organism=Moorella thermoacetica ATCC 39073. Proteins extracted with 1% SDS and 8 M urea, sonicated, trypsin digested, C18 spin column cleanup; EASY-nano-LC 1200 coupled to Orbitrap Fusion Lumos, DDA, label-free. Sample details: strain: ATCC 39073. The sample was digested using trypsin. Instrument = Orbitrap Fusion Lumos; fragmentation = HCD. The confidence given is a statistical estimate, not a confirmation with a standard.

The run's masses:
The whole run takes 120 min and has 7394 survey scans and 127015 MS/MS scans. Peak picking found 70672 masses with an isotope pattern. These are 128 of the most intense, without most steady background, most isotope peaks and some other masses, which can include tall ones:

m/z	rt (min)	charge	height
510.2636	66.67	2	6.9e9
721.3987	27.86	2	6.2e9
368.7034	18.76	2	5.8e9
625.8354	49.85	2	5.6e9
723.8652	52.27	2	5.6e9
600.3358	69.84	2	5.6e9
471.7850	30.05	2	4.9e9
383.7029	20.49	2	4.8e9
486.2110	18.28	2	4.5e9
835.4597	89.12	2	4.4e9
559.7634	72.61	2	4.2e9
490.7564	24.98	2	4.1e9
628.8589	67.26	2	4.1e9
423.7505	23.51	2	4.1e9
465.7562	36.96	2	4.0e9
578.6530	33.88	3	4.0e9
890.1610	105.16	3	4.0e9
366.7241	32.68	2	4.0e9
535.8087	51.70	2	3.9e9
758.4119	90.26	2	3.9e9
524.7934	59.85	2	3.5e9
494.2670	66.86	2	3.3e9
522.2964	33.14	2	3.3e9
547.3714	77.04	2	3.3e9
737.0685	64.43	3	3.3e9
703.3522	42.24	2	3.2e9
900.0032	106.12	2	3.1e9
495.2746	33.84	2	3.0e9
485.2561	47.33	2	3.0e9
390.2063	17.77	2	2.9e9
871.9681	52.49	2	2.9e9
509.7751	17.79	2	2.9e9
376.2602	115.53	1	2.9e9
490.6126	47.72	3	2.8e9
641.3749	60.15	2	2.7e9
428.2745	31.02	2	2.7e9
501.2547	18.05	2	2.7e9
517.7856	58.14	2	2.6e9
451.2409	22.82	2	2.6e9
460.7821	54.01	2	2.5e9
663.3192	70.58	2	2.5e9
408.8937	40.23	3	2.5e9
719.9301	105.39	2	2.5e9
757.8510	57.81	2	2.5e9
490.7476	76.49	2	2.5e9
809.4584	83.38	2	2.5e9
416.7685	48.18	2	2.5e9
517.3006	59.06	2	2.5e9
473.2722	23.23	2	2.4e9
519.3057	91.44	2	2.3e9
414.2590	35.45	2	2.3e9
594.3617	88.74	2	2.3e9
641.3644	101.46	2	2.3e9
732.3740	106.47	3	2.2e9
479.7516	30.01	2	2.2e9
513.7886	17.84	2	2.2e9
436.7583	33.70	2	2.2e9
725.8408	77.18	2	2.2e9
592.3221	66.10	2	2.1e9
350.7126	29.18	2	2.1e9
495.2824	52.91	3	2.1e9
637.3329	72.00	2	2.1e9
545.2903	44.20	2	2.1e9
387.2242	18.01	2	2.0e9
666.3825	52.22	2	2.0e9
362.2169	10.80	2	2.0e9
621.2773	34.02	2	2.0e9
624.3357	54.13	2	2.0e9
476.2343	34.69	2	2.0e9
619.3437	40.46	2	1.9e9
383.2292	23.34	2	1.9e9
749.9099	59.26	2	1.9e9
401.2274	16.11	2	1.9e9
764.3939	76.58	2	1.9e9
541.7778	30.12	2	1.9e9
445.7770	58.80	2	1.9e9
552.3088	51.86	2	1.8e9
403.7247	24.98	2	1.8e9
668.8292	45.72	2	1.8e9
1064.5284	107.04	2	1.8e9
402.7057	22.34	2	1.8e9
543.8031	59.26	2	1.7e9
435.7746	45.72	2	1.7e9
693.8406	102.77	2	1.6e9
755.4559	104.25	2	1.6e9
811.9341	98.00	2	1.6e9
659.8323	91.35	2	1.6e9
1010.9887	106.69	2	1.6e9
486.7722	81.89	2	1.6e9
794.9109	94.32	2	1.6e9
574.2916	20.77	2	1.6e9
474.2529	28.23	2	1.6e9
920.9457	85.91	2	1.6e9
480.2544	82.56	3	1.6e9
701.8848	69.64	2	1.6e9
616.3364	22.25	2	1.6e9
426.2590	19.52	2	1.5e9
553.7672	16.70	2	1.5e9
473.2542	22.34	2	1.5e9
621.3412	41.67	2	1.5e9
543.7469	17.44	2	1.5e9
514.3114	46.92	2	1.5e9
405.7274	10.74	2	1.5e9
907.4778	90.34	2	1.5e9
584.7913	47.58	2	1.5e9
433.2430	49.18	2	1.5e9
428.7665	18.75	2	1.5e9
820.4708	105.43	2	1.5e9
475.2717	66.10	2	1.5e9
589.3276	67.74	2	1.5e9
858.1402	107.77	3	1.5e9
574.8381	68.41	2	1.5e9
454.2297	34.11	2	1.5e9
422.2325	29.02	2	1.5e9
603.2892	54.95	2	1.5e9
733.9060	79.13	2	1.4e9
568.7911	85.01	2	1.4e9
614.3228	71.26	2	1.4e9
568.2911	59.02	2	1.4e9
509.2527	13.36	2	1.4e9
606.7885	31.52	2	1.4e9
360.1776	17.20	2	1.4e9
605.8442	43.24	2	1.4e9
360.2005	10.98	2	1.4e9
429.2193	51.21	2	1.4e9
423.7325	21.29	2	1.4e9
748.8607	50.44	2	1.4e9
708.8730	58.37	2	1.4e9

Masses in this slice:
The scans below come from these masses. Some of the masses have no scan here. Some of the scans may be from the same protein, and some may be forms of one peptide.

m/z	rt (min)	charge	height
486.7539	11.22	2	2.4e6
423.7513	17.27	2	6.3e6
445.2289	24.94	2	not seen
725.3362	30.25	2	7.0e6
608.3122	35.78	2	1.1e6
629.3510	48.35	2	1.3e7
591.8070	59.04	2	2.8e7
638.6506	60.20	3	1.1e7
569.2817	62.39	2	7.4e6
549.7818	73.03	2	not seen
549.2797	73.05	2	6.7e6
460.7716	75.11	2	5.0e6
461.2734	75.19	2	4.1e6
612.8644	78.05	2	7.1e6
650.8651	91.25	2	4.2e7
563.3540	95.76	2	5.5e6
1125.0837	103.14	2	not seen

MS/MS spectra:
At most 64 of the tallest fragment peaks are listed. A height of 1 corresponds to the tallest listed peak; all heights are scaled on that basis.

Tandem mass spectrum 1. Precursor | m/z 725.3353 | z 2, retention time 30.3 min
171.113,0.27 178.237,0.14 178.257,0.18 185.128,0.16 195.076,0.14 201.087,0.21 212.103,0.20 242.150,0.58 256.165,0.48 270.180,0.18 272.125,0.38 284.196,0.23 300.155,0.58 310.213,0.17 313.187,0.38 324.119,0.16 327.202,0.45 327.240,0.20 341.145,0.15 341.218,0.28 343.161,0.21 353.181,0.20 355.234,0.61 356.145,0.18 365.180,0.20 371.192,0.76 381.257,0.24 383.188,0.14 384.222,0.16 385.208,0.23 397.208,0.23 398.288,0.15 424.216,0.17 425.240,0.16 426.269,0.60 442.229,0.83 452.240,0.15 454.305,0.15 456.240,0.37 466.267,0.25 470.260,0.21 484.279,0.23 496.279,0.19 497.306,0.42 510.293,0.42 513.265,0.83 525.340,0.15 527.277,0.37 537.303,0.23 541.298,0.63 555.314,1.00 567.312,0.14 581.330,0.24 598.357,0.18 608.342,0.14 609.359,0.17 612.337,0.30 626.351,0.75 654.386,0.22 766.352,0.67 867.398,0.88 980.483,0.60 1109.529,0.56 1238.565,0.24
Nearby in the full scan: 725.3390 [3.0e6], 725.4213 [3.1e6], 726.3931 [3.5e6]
Assigned peaks: y7 (766.35), y8 (867.40), y9 (980.48), y10 (1109.53), y11 (1238.57), b2 (212.10), b3 (341.15), b2-NH3 (195.08), b3-NH3 (324.12)
Putative peptide: NPEELTGNTTMSR
Match confidence: 0.90
From: Adenine-specific DNA methylase containing a Zn-ribbon-like protein (Moth_2281, Q2RG71)

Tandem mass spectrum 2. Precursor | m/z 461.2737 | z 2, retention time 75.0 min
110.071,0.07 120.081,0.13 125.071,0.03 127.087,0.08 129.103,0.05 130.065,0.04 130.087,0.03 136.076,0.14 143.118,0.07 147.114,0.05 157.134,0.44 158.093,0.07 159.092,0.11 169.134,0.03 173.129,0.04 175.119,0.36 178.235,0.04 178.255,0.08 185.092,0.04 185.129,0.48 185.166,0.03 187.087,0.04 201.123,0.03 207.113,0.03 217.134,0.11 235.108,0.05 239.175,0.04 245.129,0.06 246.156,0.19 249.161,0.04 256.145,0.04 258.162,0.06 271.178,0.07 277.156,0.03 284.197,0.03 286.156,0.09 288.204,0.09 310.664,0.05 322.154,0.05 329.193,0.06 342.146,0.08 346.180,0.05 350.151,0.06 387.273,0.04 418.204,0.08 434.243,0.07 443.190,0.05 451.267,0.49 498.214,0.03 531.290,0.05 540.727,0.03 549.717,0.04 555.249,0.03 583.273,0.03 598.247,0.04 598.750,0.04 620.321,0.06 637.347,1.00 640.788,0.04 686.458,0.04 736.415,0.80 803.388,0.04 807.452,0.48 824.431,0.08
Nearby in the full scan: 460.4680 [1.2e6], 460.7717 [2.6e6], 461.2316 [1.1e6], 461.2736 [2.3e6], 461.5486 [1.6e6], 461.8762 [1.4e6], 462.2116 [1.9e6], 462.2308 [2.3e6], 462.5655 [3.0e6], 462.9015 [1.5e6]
Assigned peaks: y1 (175.12), y2 (288.20), y3 (451.27), y4 (637.35), y5 (736.42), y6 (807.45), b2 (185.13), b3 (284.20), y1-NH3 (158.09), y2-NH3 (271.18), y3-NH3 (434.24), y4-NH3 (620.32), y4-NH3²⁺ (310.66), a2 (157.13), int YL-CO (249.16), int VW-CO (258.16), int YL (277.16), int VW (286.16), int WY-CO (322.15), int WY (350.15), Y immonium (136.08), W immonium (159.09)
Putative peptide: LAVWYLR as its M+1 isotope
Match confidence: 0.99
From: Adenine-specific DNA methylase containing a Zn-ribbon-like protein (Moth_2281, Q2RG71)

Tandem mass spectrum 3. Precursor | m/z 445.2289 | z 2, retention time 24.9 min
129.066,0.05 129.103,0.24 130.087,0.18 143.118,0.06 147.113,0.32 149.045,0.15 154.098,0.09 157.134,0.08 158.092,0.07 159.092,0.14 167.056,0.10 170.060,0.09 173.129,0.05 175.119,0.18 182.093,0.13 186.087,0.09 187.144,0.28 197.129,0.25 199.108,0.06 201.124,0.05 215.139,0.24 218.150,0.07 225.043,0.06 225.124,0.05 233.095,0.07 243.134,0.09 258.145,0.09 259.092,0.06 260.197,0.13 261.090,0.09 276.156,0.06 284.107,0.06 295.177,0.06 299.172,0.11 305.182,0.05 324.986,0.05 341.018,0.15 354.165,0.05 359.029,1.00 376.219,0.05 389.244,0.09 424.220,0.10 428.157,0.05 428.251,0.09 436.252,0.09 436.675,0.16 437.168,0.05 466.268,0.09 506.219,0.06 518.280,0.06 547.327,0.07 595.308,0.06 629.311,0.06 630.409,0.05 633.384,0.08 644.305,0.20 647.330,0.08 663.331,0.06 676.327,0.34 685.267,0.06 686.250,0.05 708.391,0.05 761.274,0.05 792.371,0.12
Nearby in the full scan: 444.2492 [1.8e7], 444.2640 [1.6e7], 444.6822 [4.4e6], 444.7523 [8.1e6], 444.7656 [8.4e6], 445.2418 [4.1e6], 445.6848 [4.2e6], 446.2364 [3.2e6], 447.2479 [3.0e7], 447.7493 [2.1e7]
Assigned peaks: y1 (147.11), y2 (276.16), y3 (389.24), y4 (518.28), y5 (647.33), b2 (243.13), y1-H2O (129.10), y1-NH3 (130.09), y2-H2O (258.15), y5-H2O (629.31), b2-H2O (225.12), b3-H2O (354.17), a2 (215.14)
Putative peptide: ELEELEK
Match confidence: 0.99
From: Adenine-specific DNA methylase containing a Zn-ribbon-like protein (Moth_2281, Q2RG71)

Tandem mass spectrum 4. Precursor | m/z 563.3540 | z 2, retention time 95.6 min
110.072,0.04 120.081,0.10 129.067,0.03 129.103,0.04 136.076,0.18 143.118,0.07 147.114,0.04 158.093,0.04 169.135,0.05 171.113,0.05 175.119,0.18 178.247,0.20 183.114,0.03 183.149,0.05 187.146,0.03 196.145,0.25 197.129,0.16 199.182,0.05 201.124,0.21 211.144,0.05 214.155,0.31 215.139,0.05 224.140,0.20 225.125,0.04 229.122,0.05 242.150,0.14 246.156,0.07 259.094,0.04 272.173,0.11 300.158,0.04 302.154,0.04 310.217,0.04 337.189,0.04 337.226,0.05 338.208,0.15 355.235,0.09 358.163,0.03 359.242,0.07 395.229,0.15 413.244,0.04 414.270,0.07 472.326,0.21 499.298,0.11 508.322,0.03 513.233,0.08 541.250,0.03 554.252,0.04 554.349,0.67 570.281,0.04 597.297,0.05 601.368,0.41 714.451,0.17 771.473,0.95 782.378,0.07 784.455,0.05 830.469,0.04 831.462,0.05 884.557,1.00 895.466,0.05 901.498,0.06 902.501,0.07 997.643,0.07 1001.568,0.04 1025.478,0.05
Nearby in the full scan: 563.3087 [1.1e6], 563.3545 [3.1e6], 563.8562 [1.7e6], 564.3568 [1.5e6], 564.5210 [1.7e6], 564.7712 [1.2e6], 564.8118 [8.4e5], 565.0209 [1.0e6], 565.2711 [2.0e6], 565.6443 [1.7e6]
Assigned peaks: y1 (175.12), y2 (246.16), y3 (359.24), y4 (472.33), y5 (601.37), y6 (714.45), y7 (771.47), y8 (884.56), y9 (997.64), b2 (242.15), b3 (355.24), y1-NH3 (158.09), b2-H2O (224.14), b2-NH3 (225.13), b3-H2O (337.23), b3-NH3 (338.21), b4-NH3 (395.23), a2 (214.16), precursor-H2O²⁺ (554.35), int LG-CO (143.12), int LG (171.11), int GLE (300.16), int LGLE (413.24)
Putative peptide: QLLGLELLAR
Match confidence: 0.99
From: Adenine-specific DNA methylase containing a Zn-ribbon-like protein (Moth_2281, Q2RG71)

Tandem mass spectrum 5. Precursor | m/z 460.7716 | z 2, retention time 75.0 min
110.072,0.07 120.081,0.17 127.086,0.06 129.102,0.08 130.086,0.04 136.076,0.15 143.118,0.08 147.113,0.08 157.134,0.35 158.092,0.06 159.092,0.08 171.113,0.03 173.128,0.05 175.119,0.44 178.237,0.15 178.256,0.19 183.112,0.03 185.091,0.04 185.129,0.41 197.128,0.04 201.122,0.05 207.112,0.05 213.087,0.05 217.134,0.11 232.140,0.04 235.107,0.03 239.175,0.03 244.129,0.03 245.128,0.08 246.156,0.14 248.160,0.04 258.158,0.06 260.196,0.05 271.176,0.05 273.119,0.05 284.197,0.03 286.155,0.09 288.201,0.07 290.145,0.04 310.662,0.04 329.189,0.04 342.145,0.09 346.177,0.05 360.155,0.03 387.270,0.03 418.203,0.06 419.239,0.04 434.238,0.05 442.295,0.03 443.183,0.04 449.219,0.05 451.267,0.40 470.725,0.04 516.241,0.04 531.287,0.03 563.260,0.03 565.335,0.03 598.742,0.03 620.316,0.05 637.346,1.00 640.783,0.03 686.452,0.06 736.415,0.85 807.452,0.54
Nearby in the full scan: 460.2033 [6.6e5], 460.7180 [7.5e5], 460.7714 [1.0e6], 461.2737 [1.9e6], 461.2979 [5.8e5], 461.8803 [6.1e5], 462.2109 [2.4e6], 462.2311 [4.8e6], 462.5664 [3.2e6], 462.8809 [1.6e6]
Assigned peaks: y1 (175.12), y2 (288.20), y3 (451.27), y4 (637.35), y5 (736.42), y6 (807.45), b2 (185.13), b3 (284.20), y1-NH3 (158.09), y2-NH3 (271.18), y3-NH3 (434.24), y4-NH3 (620.32), y4-NH3²⁺ (310.66), a2 (157.13), int AV-CO (143.12), int AV (171.11), int VW-CO (258.16), int VW (286.16), int VWY (449.22), Y immonium (136.08), W immonium (159.09)
Putative peptide: LAVWYLR
Match confidence: 0.99
From: Adenine-specific DNA methylase containing a Zn-ribbon-like protein (Moth_2281, Q2RG71)

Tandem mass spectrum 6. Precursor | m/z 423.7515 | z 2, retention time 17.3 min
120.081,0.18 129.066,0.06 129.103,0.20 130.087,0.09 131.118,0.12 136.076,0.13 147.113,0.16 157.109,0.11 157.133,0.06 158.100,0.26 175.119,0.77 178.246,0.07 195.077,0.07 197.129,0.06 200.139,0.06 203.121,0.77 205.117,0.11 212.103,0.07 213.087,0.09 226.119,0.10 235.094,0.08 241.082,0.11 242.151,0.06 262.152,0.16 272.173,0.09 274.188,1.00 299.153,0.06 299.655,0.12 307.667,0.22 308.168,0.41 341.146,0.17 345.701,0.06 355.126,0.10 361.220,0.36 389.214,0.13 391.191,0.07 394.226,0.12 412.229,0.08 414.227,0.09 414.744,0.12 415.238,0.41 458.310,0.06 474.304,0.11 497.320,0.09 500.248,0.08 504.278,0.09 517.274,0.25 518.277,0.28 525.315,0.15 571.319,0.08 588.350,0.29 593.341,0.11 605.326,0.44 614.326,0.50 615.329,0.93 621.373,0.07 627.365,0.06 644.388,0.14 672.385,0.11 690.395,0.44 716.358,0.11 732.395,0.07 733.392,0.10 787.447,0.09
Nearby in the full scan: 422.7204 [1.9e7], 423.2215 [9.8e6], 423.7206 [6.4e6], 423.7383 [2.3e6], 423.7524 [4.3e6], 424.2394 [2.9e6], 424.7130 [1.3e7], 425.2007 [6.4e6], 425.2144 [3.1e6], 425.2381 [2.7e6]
Assigned peaks: y1 (175.12), y5 (593.34), y6 (690.40), y6²⁺ (345.70), b4 (412.23), b5 (525.32), b6 (672.39), y1-H2O (157.11), a5 (497.32), a6 (644.39), precursor-H2O²⁺ (414.74), precursor-NH3²⁺ (415.24), F immonium (120.08)
Putative peptide: RPGTLFR
Match confidence: 0.95
From: Adenine-specific DNA methylase containing a Zn-ribbon-like protein (Moth_2281, Q2RG71)

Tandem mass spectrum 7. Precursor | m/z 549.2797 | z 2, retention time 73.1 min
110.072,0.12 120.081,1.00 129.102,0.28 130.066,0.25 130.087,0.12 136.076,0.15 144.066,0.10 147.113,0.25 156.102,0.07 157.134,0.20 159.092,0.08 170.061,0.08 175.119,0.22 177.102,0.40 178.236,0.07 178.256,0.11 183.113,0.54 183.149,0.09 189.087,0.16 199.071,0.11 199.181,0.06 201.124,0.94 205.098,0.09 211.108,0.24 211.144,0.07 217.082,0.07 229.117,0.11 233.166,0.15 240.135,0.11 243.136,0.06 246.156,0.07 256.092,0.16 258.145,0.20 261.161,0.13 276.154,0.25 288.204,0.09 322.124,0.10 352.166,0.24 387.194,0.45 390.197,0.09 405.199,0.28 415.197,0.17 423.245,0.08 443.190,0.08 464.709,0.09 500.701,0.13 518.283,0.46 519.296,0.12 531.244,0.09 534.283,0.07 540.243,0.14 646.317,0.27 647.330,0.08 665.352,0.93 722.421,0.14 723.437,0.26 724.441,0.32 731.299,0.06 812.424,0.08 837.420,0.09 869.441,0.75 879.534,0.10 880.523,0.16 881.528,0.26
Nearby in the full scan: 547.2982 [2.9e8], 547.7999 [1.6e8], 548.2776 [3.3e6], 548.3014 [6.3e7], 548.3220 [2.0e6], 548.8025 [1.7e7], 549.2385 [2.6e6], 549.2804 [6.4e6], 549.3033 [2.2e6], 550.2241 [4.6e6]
Assigned peaks: y1 (147.11), y2 (276.15), y3 (405.20), y4 (518.28), y5 (665.35), y6 (812.42), y7 (869.44), b2 (229.12), y1-H2O (129.10), y1-NH3 (130.09), b2-H2O (211.11), b4-H2O (415.20), a2 (201.12), a3 (258.15), int GF-CO (177.10), int GF (205.10), int FL-CO (233.17), int LE (243.14), int FL (261.16), int GFF (352.17), F immonium (120.08)
Putative peptide: EVGFFLEEK
Match confidence: 0.99
From: Adenine-specific DNA methylase containing a Zn-ribbon-like protein (Moth_2281, Q2RG71)

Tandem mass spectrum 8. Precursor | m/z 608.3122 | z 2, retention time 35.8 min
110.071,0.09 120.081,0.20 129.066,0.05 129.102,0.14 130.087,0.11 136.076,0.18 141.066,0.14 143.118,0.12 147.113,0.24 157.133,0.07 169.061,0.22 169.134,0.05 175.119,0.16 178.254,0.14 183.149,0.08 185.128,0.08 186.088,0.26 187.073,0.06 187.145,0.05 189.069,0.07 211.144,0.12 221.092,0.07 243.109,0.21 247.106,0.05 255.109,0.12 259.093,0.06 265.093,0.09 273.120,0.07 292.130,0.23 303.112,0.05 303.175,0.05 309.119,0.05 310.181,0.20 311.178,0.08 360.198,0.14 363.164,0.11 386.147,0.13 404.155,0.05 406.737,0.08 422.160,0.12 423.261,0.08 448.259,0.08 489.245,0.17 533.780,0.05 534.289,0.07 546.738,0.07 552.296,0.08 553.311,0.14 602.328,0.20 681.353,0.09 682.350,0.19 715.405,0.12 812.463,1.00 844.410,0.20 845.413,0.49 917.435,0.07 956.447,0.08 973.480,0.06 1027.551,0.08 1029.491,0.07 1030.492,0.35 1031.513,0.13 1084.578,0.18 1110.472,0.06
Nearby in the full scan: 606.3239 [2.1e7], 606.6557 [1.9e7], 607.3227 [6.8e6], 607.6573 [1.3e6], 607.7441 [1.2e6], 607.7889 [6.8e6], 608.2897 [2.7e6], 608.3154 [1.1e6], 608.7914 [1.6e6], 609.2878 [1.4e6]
Assigned peaks: y1 (175.12), y3 (360.20), y4 (489.25), y5 (602.33), y6 (715.41), y7 (812.46), y7²⁺ (406.74), y10 (1027.55), y11 (1084.58), b2 (189.07), b4 (303.11), b5 (404.16), y8-H2O²⁺ (448.26), y11-H2O²⁺ (533.78), b5-H2O (386.15), int GGGT (273.12)
Putative peptide: MGGGTPLIEANR
Match confidence: 0.99
From: Adenine-specific DNA methylase containing a Zn-ribbon-like protein (Moth_2281, Q2RG71)

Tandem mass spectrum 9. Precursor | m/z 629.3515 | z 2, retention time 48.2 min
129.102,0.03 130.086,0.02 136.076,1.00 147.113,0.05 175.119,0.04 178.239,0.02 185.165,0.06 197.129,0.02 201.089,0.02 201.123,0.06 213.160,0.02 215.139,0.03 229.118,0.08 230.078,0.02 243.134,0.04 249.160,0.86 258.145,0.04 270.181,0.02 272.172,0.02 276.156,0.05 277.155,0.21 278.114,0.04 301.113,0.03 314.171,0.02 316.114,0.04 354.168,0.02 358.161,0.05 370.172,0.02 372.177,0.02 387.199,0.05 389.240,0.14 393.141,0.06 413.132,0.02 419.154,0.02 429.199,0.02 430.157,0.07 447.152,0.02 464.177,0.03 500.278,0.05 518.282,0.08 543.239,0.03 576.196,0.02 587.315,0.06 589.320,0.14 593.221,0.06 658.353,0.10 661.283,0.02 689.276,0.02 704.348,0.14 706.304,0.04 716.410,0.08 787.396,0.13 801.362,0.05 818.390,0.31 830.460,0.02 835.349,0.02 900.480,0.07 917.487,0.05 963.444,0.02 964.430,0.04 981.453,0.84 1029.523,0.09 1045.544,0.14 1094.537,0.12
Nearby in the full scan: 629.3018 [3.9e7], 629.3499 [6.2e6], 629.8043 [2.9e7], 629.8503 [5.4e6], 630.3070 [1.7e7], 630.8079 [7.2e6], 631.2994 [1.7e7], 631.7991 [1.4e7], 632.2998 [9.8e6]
Assigned peaks: y1 (175.12), y2 (272.17), y6 (716.41), y7 (830.46), y8 (917.49), y10 (1045.54), b2 (213.16), b3 (270.18), a2 (185.17)
Putative peptide: LVGASNPVFTPR
Match confidence: 0.90
From: Adenine-specific DNA methylase containing a Zn-ribbon-like protein (Moth_2281, Q2RG71)
Further peaks fit a co-eluting peptide: YLYNDAELEK, charge 2, m/z 629.30; its peaks: y1 (147.11), y2 (276.16), b2 (277.16), y3 (389.24), y4 (518.28), y5 (589.32), y6 (704.35), y7 (818.39), y8 (981.45), y9 (1094.54)

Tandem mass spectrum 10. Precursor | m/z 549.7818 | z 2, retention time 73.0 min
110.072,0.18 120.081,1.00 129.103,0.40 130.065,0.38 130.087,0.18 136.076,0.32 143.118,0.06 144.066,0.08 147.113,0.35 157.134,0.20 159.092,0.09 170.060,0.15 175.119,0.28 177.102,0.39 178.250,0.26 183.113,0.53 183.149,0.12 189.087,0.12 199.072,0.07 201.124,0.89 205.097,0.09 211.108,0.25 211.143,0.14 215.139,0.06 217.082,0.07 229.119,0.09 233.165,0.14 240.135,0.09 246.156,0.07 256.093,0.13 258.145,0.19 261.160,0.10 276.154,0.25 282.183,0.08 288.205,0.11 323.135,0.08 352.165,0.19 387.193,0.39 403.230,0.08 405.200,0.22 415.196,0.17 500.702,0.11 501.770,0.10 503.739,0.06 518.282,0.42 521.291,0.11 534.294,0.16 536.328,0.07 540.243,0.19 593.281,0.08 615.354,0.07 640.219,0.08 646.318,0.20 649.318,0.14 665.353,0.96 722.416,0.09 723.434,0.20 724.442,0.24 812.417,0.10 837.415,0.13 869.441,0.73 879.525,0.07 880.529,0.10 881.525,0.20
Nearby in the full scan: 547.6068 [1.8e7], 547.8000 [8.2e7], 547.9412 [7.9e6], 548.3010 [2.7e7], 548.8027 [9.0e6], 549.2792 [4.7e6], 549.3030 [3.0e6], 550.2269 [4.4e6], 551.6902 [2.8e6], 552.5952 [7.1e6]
Assigned peaks: y1 (147.11), y2 (276.15), y3 (405.20), y4 (518.28), y5 (665.35), y6 (812.42), y7 (869.44), b2 (229.12), y1-H2O (129.10), y1-NH3 (130.09), y3-H2O (387.19), b2-H2O (211.11), b4-H2O (415.20), a2 (201.12), a3 (258.15), int GF-CO (177.10), int GF (205.10), int FL-CO (233.17), int FL (261.16), int GFF (352.17), F immonium (120.08)
Putative peptide: EVGFFLEEK as its M+1 isotope
Match confidence: 0.99
From: Adenine-specific DNA methylase containing a Zn-ribbon-like protein (Moth_2281, Q2RG71)

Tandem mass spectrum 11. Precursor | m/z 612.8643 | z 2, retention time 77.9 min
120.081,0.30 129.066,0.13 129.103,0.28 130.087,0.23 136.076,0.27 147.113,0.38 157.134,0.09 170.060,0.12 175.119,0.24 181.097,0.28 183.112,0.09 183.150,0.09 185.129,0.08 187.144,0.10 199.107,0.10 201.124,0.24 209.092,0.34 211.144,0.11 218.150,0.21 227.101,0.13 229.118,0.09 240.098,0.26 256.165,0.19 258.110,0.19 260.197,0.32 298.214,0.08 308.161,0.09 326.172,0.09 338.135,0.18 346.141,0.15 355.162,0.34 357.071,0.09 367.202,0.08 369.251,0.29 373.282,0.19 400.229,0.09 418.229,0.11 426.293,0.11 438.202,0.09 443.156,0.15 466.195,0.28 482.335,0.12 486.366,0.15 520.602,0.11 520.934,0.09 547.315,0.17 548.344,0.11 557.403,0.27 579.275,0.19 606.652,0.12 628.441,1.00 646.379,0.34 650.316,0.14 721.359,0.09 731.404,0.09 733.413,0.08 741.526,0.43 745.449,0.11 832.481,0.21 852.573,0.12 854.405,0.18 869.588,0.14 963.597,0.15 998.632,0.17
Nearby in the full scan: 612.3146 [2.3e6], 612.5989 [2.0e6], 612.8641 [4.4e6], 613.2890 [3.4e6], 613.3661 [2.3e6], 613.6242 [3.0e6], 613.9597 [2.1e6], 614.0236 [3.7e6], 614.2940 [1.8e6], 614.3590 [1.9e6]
Assigned peaks: y1 (147.11), y2 (260.20), y3 (373.28), y4 (486.37), y5 (557.40), y6 (628.44), y7 (741.53), y8 (869.59), y9 (998.63), y10²⁺ (548.34), b2 (227.10), y1-H2O (129.10), y1-NH3 (130.09), b2-H2O (209.09), b3-H2O (338.14), b4-H2O (466.20), b5-H2O (579.28), b6-H2O (650.32), b7-H2O (721.36), a2 (199.11), int IA-CO (157.13), int IA (185.13), int EQ-H2O (240.10), int IAA (256.17), int EQ (258.11), int ALI (298.21), int PEQ (355.16), int IAAL (369.25)
Putative peptide: EPEQIAALIIK
Match confidence: 0.99
From: Adenine-specific DNA methylase containing a Zn-ribbon-like protein (Moth_2281, Q2RG71)

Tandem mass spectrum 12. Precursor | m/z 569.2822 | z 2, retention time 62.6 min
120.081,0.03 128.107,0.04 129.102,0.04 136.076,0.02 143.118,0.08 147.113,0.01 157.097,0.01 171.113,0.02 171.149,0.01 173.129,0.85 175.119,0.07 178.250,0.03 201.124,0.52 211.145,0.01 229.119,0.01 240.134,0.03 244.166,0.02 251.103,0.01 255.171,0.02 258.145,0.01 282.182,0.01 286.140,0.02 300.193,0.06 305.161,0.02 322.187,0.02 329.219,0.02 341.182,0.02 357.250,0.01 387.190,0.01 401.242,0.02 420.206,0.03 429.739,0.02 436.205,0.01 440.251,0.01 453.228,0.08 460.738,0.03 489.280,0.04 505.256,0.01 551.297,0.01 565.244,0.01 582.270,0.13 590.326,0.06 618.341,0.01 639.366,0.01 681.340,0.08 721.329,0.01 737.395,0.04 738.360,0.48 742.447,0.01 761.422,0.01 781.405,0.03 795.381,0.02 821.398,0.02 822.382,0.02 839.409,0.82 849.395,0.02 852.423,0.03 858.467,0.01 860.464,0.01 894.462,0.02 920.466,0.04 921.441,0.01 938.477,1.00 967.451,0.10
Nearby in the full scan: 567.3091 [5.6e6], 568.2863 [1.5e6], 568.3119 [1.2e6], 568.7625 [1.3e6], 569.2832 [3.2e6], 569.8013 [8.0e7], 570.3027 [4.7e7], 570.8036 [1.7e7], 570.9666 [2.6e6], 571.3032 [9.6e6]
Assigned peaks: y1 (175.12), y5 (489.28), y6 (590.33), y7 (737.40), y8 (852.42), y9 (967.45), b2 (171.11), b3 (286.14), a2 (143.12), a3 (258.15), F immonium (120.08)
Putative peptide: GIDDFTGGLSR
Match confidence: 0.90
From: Adenine-specific DNA methylase containing a Zn-ribbon-like protein (Moth_2281, Q2RG71)
Further peaks fit a co-eluting peptide: TVVTGVEMFR, charge 2, m/z 569.80; its peaks: b2 (201.12), b3 (300.19), y2 (322.19), b4 (401.24), y3 (453.23), y4 (582.27), y5 (681.34), y6 (738.36), y7 (839.41), y8 (938.48)

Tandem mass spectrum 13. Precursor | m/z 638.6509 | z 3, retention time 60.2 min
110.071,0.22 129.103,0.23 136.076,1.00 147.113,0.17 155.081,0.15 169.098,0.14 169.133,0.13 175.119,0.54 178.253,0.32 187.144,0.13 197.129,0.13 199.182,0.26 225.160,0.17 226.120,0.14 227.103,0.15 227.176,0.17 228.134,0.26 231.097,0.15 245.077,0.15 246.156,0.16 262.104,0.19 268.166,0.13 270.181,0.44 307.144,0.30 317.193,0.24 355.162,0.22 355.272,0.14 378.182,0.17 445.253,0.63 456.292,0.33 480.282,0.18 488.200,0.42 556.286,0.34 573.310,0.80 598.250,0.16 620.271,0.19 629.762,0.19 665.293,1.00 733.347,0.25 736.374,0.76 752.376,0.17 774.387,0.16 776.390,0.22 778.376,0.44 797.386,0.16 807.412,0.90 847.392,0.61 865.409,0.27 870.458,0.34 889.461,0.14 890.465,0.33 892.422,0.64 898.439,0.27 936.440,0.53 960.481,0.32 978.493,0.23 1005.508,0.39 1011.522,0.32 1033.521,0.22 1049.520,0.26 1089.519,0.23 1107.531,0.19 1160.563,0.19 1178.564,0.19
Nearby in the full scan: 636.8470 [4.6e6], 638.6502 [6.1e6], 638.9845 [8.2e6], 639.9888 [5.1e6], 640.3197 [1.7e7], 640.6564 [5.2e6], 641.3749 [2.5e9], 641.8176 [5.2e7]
Assigned peaks: y1 (175.12), y2 (246.16), y3 (317.19), y4 (445.25), y5 (573.31), y6 (736.37), y7 (807.41), b7 (865.41), b8 (978.49), b9 (1107.53), b10 (1178.56), y5-NH3 (556.29), b5-H2O (620.27), b6-H2O (733.35), b7-H2O (847.39), b8-H2O (960.48), b9-H2O (1089.52), b10-H2O (1160.56), a2 (231.10), int LN (228.13), H immonium (110.07), Y immonium (136.08)
Putative peptide: EEIEHLNLEAYQQAAR
Match confidence: 0.99
From: Adenine-specific DNA methylase containing a Zn-ribbon-like protein (Moth_2281, Q2RG71)

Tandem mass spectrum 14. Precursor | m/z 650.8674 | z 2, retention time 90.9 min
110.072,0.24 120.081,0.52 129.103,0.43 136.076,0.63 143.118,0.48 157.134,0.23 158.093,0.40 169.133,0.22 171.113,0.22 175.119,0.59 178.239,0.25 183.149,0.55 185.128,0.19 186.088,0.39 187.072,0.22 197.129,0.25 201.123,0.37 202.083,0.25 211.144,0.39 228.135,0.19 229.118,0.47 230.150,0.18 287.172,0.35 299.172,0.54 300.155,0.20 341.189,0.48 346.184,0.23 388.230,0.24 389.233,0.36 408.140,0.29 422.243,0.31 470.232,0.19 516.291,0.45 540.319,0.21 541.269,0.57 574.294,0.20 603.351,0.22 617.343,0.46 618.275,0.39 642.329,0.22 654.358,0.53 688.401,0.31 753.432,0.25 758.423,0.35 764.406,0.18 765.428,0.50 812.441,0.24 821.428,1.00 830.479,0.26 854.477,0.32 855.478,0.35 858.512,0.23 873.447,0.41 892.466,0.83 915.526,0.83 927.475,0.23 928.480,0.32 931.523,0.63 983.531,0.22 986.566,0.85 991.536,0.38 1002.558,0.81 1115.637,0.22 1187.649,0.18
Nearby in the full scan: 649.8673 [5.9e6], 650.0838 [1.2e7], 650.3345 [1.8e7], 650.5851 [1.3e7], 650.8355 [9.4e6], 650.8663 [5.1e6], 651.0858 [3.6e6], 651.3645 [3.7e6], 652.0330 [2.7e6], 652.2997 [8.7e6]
Assigned peaks: y1 (175.12), y5 (603.35), y7 (830.48), y8 (931.52), y9 (1002.56), y10 (1115.64), b2 (186.09), b3 (299.17), a2 (158.09)
Putative peptide: NALATNLSDLLR
Match confidence: 0.99
From: Adenine-specific DNA methylase containing a Zn-ribbon-like protein (Moth_2281, Q2RG71)

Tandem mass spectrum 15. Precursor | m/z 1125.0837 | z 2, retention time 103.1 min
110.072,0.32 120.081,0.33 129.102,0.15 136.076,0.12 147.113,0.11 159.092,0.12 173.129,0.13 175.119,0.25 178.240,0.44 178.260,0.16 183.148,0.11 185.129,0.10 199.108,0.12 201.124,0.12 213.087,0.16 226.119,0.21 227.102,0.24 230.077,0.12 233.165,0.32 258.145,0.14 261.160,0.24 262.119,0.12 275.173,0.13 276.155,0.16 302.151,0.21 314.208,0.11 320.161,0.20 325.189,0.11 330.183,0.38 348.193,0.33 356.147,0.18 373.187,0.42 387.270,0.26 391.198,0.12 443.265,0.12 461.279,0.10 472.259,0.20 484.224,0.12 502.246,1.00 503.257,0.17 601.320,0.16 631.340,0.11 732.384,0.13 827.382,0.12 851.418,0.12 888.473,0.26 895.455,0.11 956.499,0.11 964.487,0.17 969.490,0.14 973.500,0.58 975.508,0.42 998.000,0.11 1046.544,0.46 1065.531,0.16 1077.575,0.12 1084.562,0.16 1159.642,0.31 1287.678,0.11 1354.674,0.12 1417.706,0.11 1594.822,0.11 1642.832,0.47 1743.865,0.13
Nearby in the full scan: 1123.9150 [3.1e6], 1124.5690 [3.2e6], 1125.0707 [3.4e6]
Assigned peaks: y1 (147.11), y2 (276.16), y4 (502.25), y5 (601.32), y8 (973.50), b3 (320.16), b4 (391.20), y1-H2O (129.10), y2-H2O (258.15), b3-H2O (302.15), b4-H2O (373.19), b5-H2O (472.26), b13-H2O (1354.67), int PEE (356.15), F immonium (120.08), W immonium (159.09)
Putative peptide: FATAVGTWEALQPQFVPEEK as its M+1 isotope
Match confidence: 0.90
From: Adenine-specific DNA methylase containing a Zn-ribbon-like protein (Moth_2281, Q2RG71)

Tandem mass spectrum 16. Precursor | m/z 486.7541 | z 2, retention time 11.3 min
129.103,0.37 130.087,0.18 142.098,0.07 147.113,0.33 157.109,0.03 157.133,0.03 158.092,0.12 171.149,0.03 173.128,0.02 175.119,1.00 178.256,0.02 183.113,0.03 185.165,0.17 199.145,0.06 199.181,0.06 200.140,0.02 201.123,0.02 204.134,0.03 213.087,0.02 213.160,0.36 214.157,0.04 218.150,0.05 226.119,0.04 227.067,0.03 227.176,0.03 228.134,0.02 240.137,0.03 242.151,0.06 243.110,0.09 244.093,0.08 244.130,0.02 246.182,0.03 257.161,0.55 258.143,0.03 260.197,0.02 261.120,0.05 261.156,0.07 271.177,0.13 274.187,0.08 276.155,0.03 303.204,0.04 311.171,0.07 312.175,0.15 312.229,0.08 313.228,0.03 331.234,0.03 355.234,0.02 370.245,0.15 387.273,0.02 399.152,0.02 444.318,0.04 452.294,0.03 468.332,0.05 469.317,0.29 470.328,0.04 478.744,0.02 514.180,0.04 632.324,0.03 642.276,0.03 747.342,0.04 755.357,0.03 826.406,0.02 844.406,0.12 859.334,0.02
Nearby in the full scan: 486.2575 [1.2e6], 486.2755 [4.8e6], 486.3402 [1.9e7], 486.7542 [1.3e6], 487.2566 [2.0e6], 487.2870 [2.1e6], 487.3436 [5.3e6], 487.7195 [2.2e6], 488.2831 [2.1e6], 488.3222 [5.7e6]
Assigned peaks: y1 (147.11), y2 (218.15), y3 (331.23), y6 (632.32), y8 (844.41), b6 (642.28), b7 (755.36), y1-H2O (129.10), y1-NH3 (130.09), y2-H2O (200.14), y2-NH3 (201.12)
Putative peptide: KPDADDLAK
Match confidence: 0.90
From: Adenine-specific DNA methylase containing a Zn-ribbon-like protein (Moth_2281, Q2RG71)

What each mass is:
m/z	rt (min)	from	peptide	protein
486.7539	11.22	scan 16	KPDADDLAK	Adenine-specific DNA methylase containing a Zn-ribbon-like protein (Q2RG71)
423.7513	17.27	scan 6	RPGTLFR	Adenine-specific DNA methylase containing a Zn-ribbon-like protein (Q2RG71)
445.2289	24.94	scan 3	ELEELEK	Adenine-specific DNA methylase containing a Zn-ribbon-like protein (Q2RG71)
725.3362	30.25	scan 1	NPEELTGNTTMSR	Adenine-specific DNA methylase containing a Zn-ribbon-like protein (Q2RG71)
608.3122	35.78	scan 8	MGGGTPLIEANR	Adenine-specific DNA methylase containing a Zn-ribbon-like protein (Q2RG71)
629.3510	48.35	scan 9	LVGASNPVFTPR	Adenine-specific DNA methylase containing a Zn-ribbon-like protein (Q2RG71)
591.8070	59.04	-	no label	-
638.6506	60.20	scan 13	EEIEHLNLEAYQQAAR	Adenine-specific DNA methylase containing a Zn-ribbon-like protein (Q2RG71)
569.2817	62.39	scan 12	GIDDFTGGLSR	Adenine-specific DNA methylase containing a Zn-ribbon-like protein (Q2RG71)
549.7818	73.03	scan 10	EVGFFLEEK as its M+1 isotope	Adenine-specific DNA methylase containing a Zn-ribbon-like protein (Q2RG71)
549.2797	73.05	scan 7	EVGFFLEEK	Adenine-specific DNA methylase containing a Zn-ribbon-like protein (Q2RG71)
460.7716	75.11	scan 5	LAVWYLR	Adenine-specific DNA methylase containing a Zn-ribbon-like protein (Q2RG71)
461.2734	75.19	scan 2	LAVWYLR as its M+1 isotope	Adenine-specific DNA methylase containing a Zn-ribbon-like protein (Q2RG71)
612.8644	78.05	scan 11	EPEQIAALIIK	Adenine-specific DNA methylase containing a Zn-ribbon-like protein (Q2RG71)
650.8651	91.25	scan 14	NALATNLSDLLR	Adenine-specific DNA methylase containing a Zn-ribbon-like protein (Q2RG71)
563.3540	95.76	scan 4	QLLGLELLAR	Adenine-specific DNA methylase containing a Zn-ribbon-like protein (Q2RG71)
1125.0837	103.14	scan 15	FATAVGTWEALQPQFVPEEK as its M+1 isotope	Adenine-specific DNA methylase containing a Zn-ribbon-like protein (Q2RG71)

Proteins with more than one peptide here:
- Scans 1, 2, 3, 4, 5, 6, 7, 8, 9, 10, 11, 12, 13, 14, 15 and 16: 14 peptides of Adenine-specific DNA methylase containing a Zn-ribbon-like protein (Moth_2281, Q2RG71). These scans cover residues 55-61, 93-104, 124-148, 286-314, 340-349, 361-372, 520-531, 535-558, 643-660 and 681-687 of its 751 residues.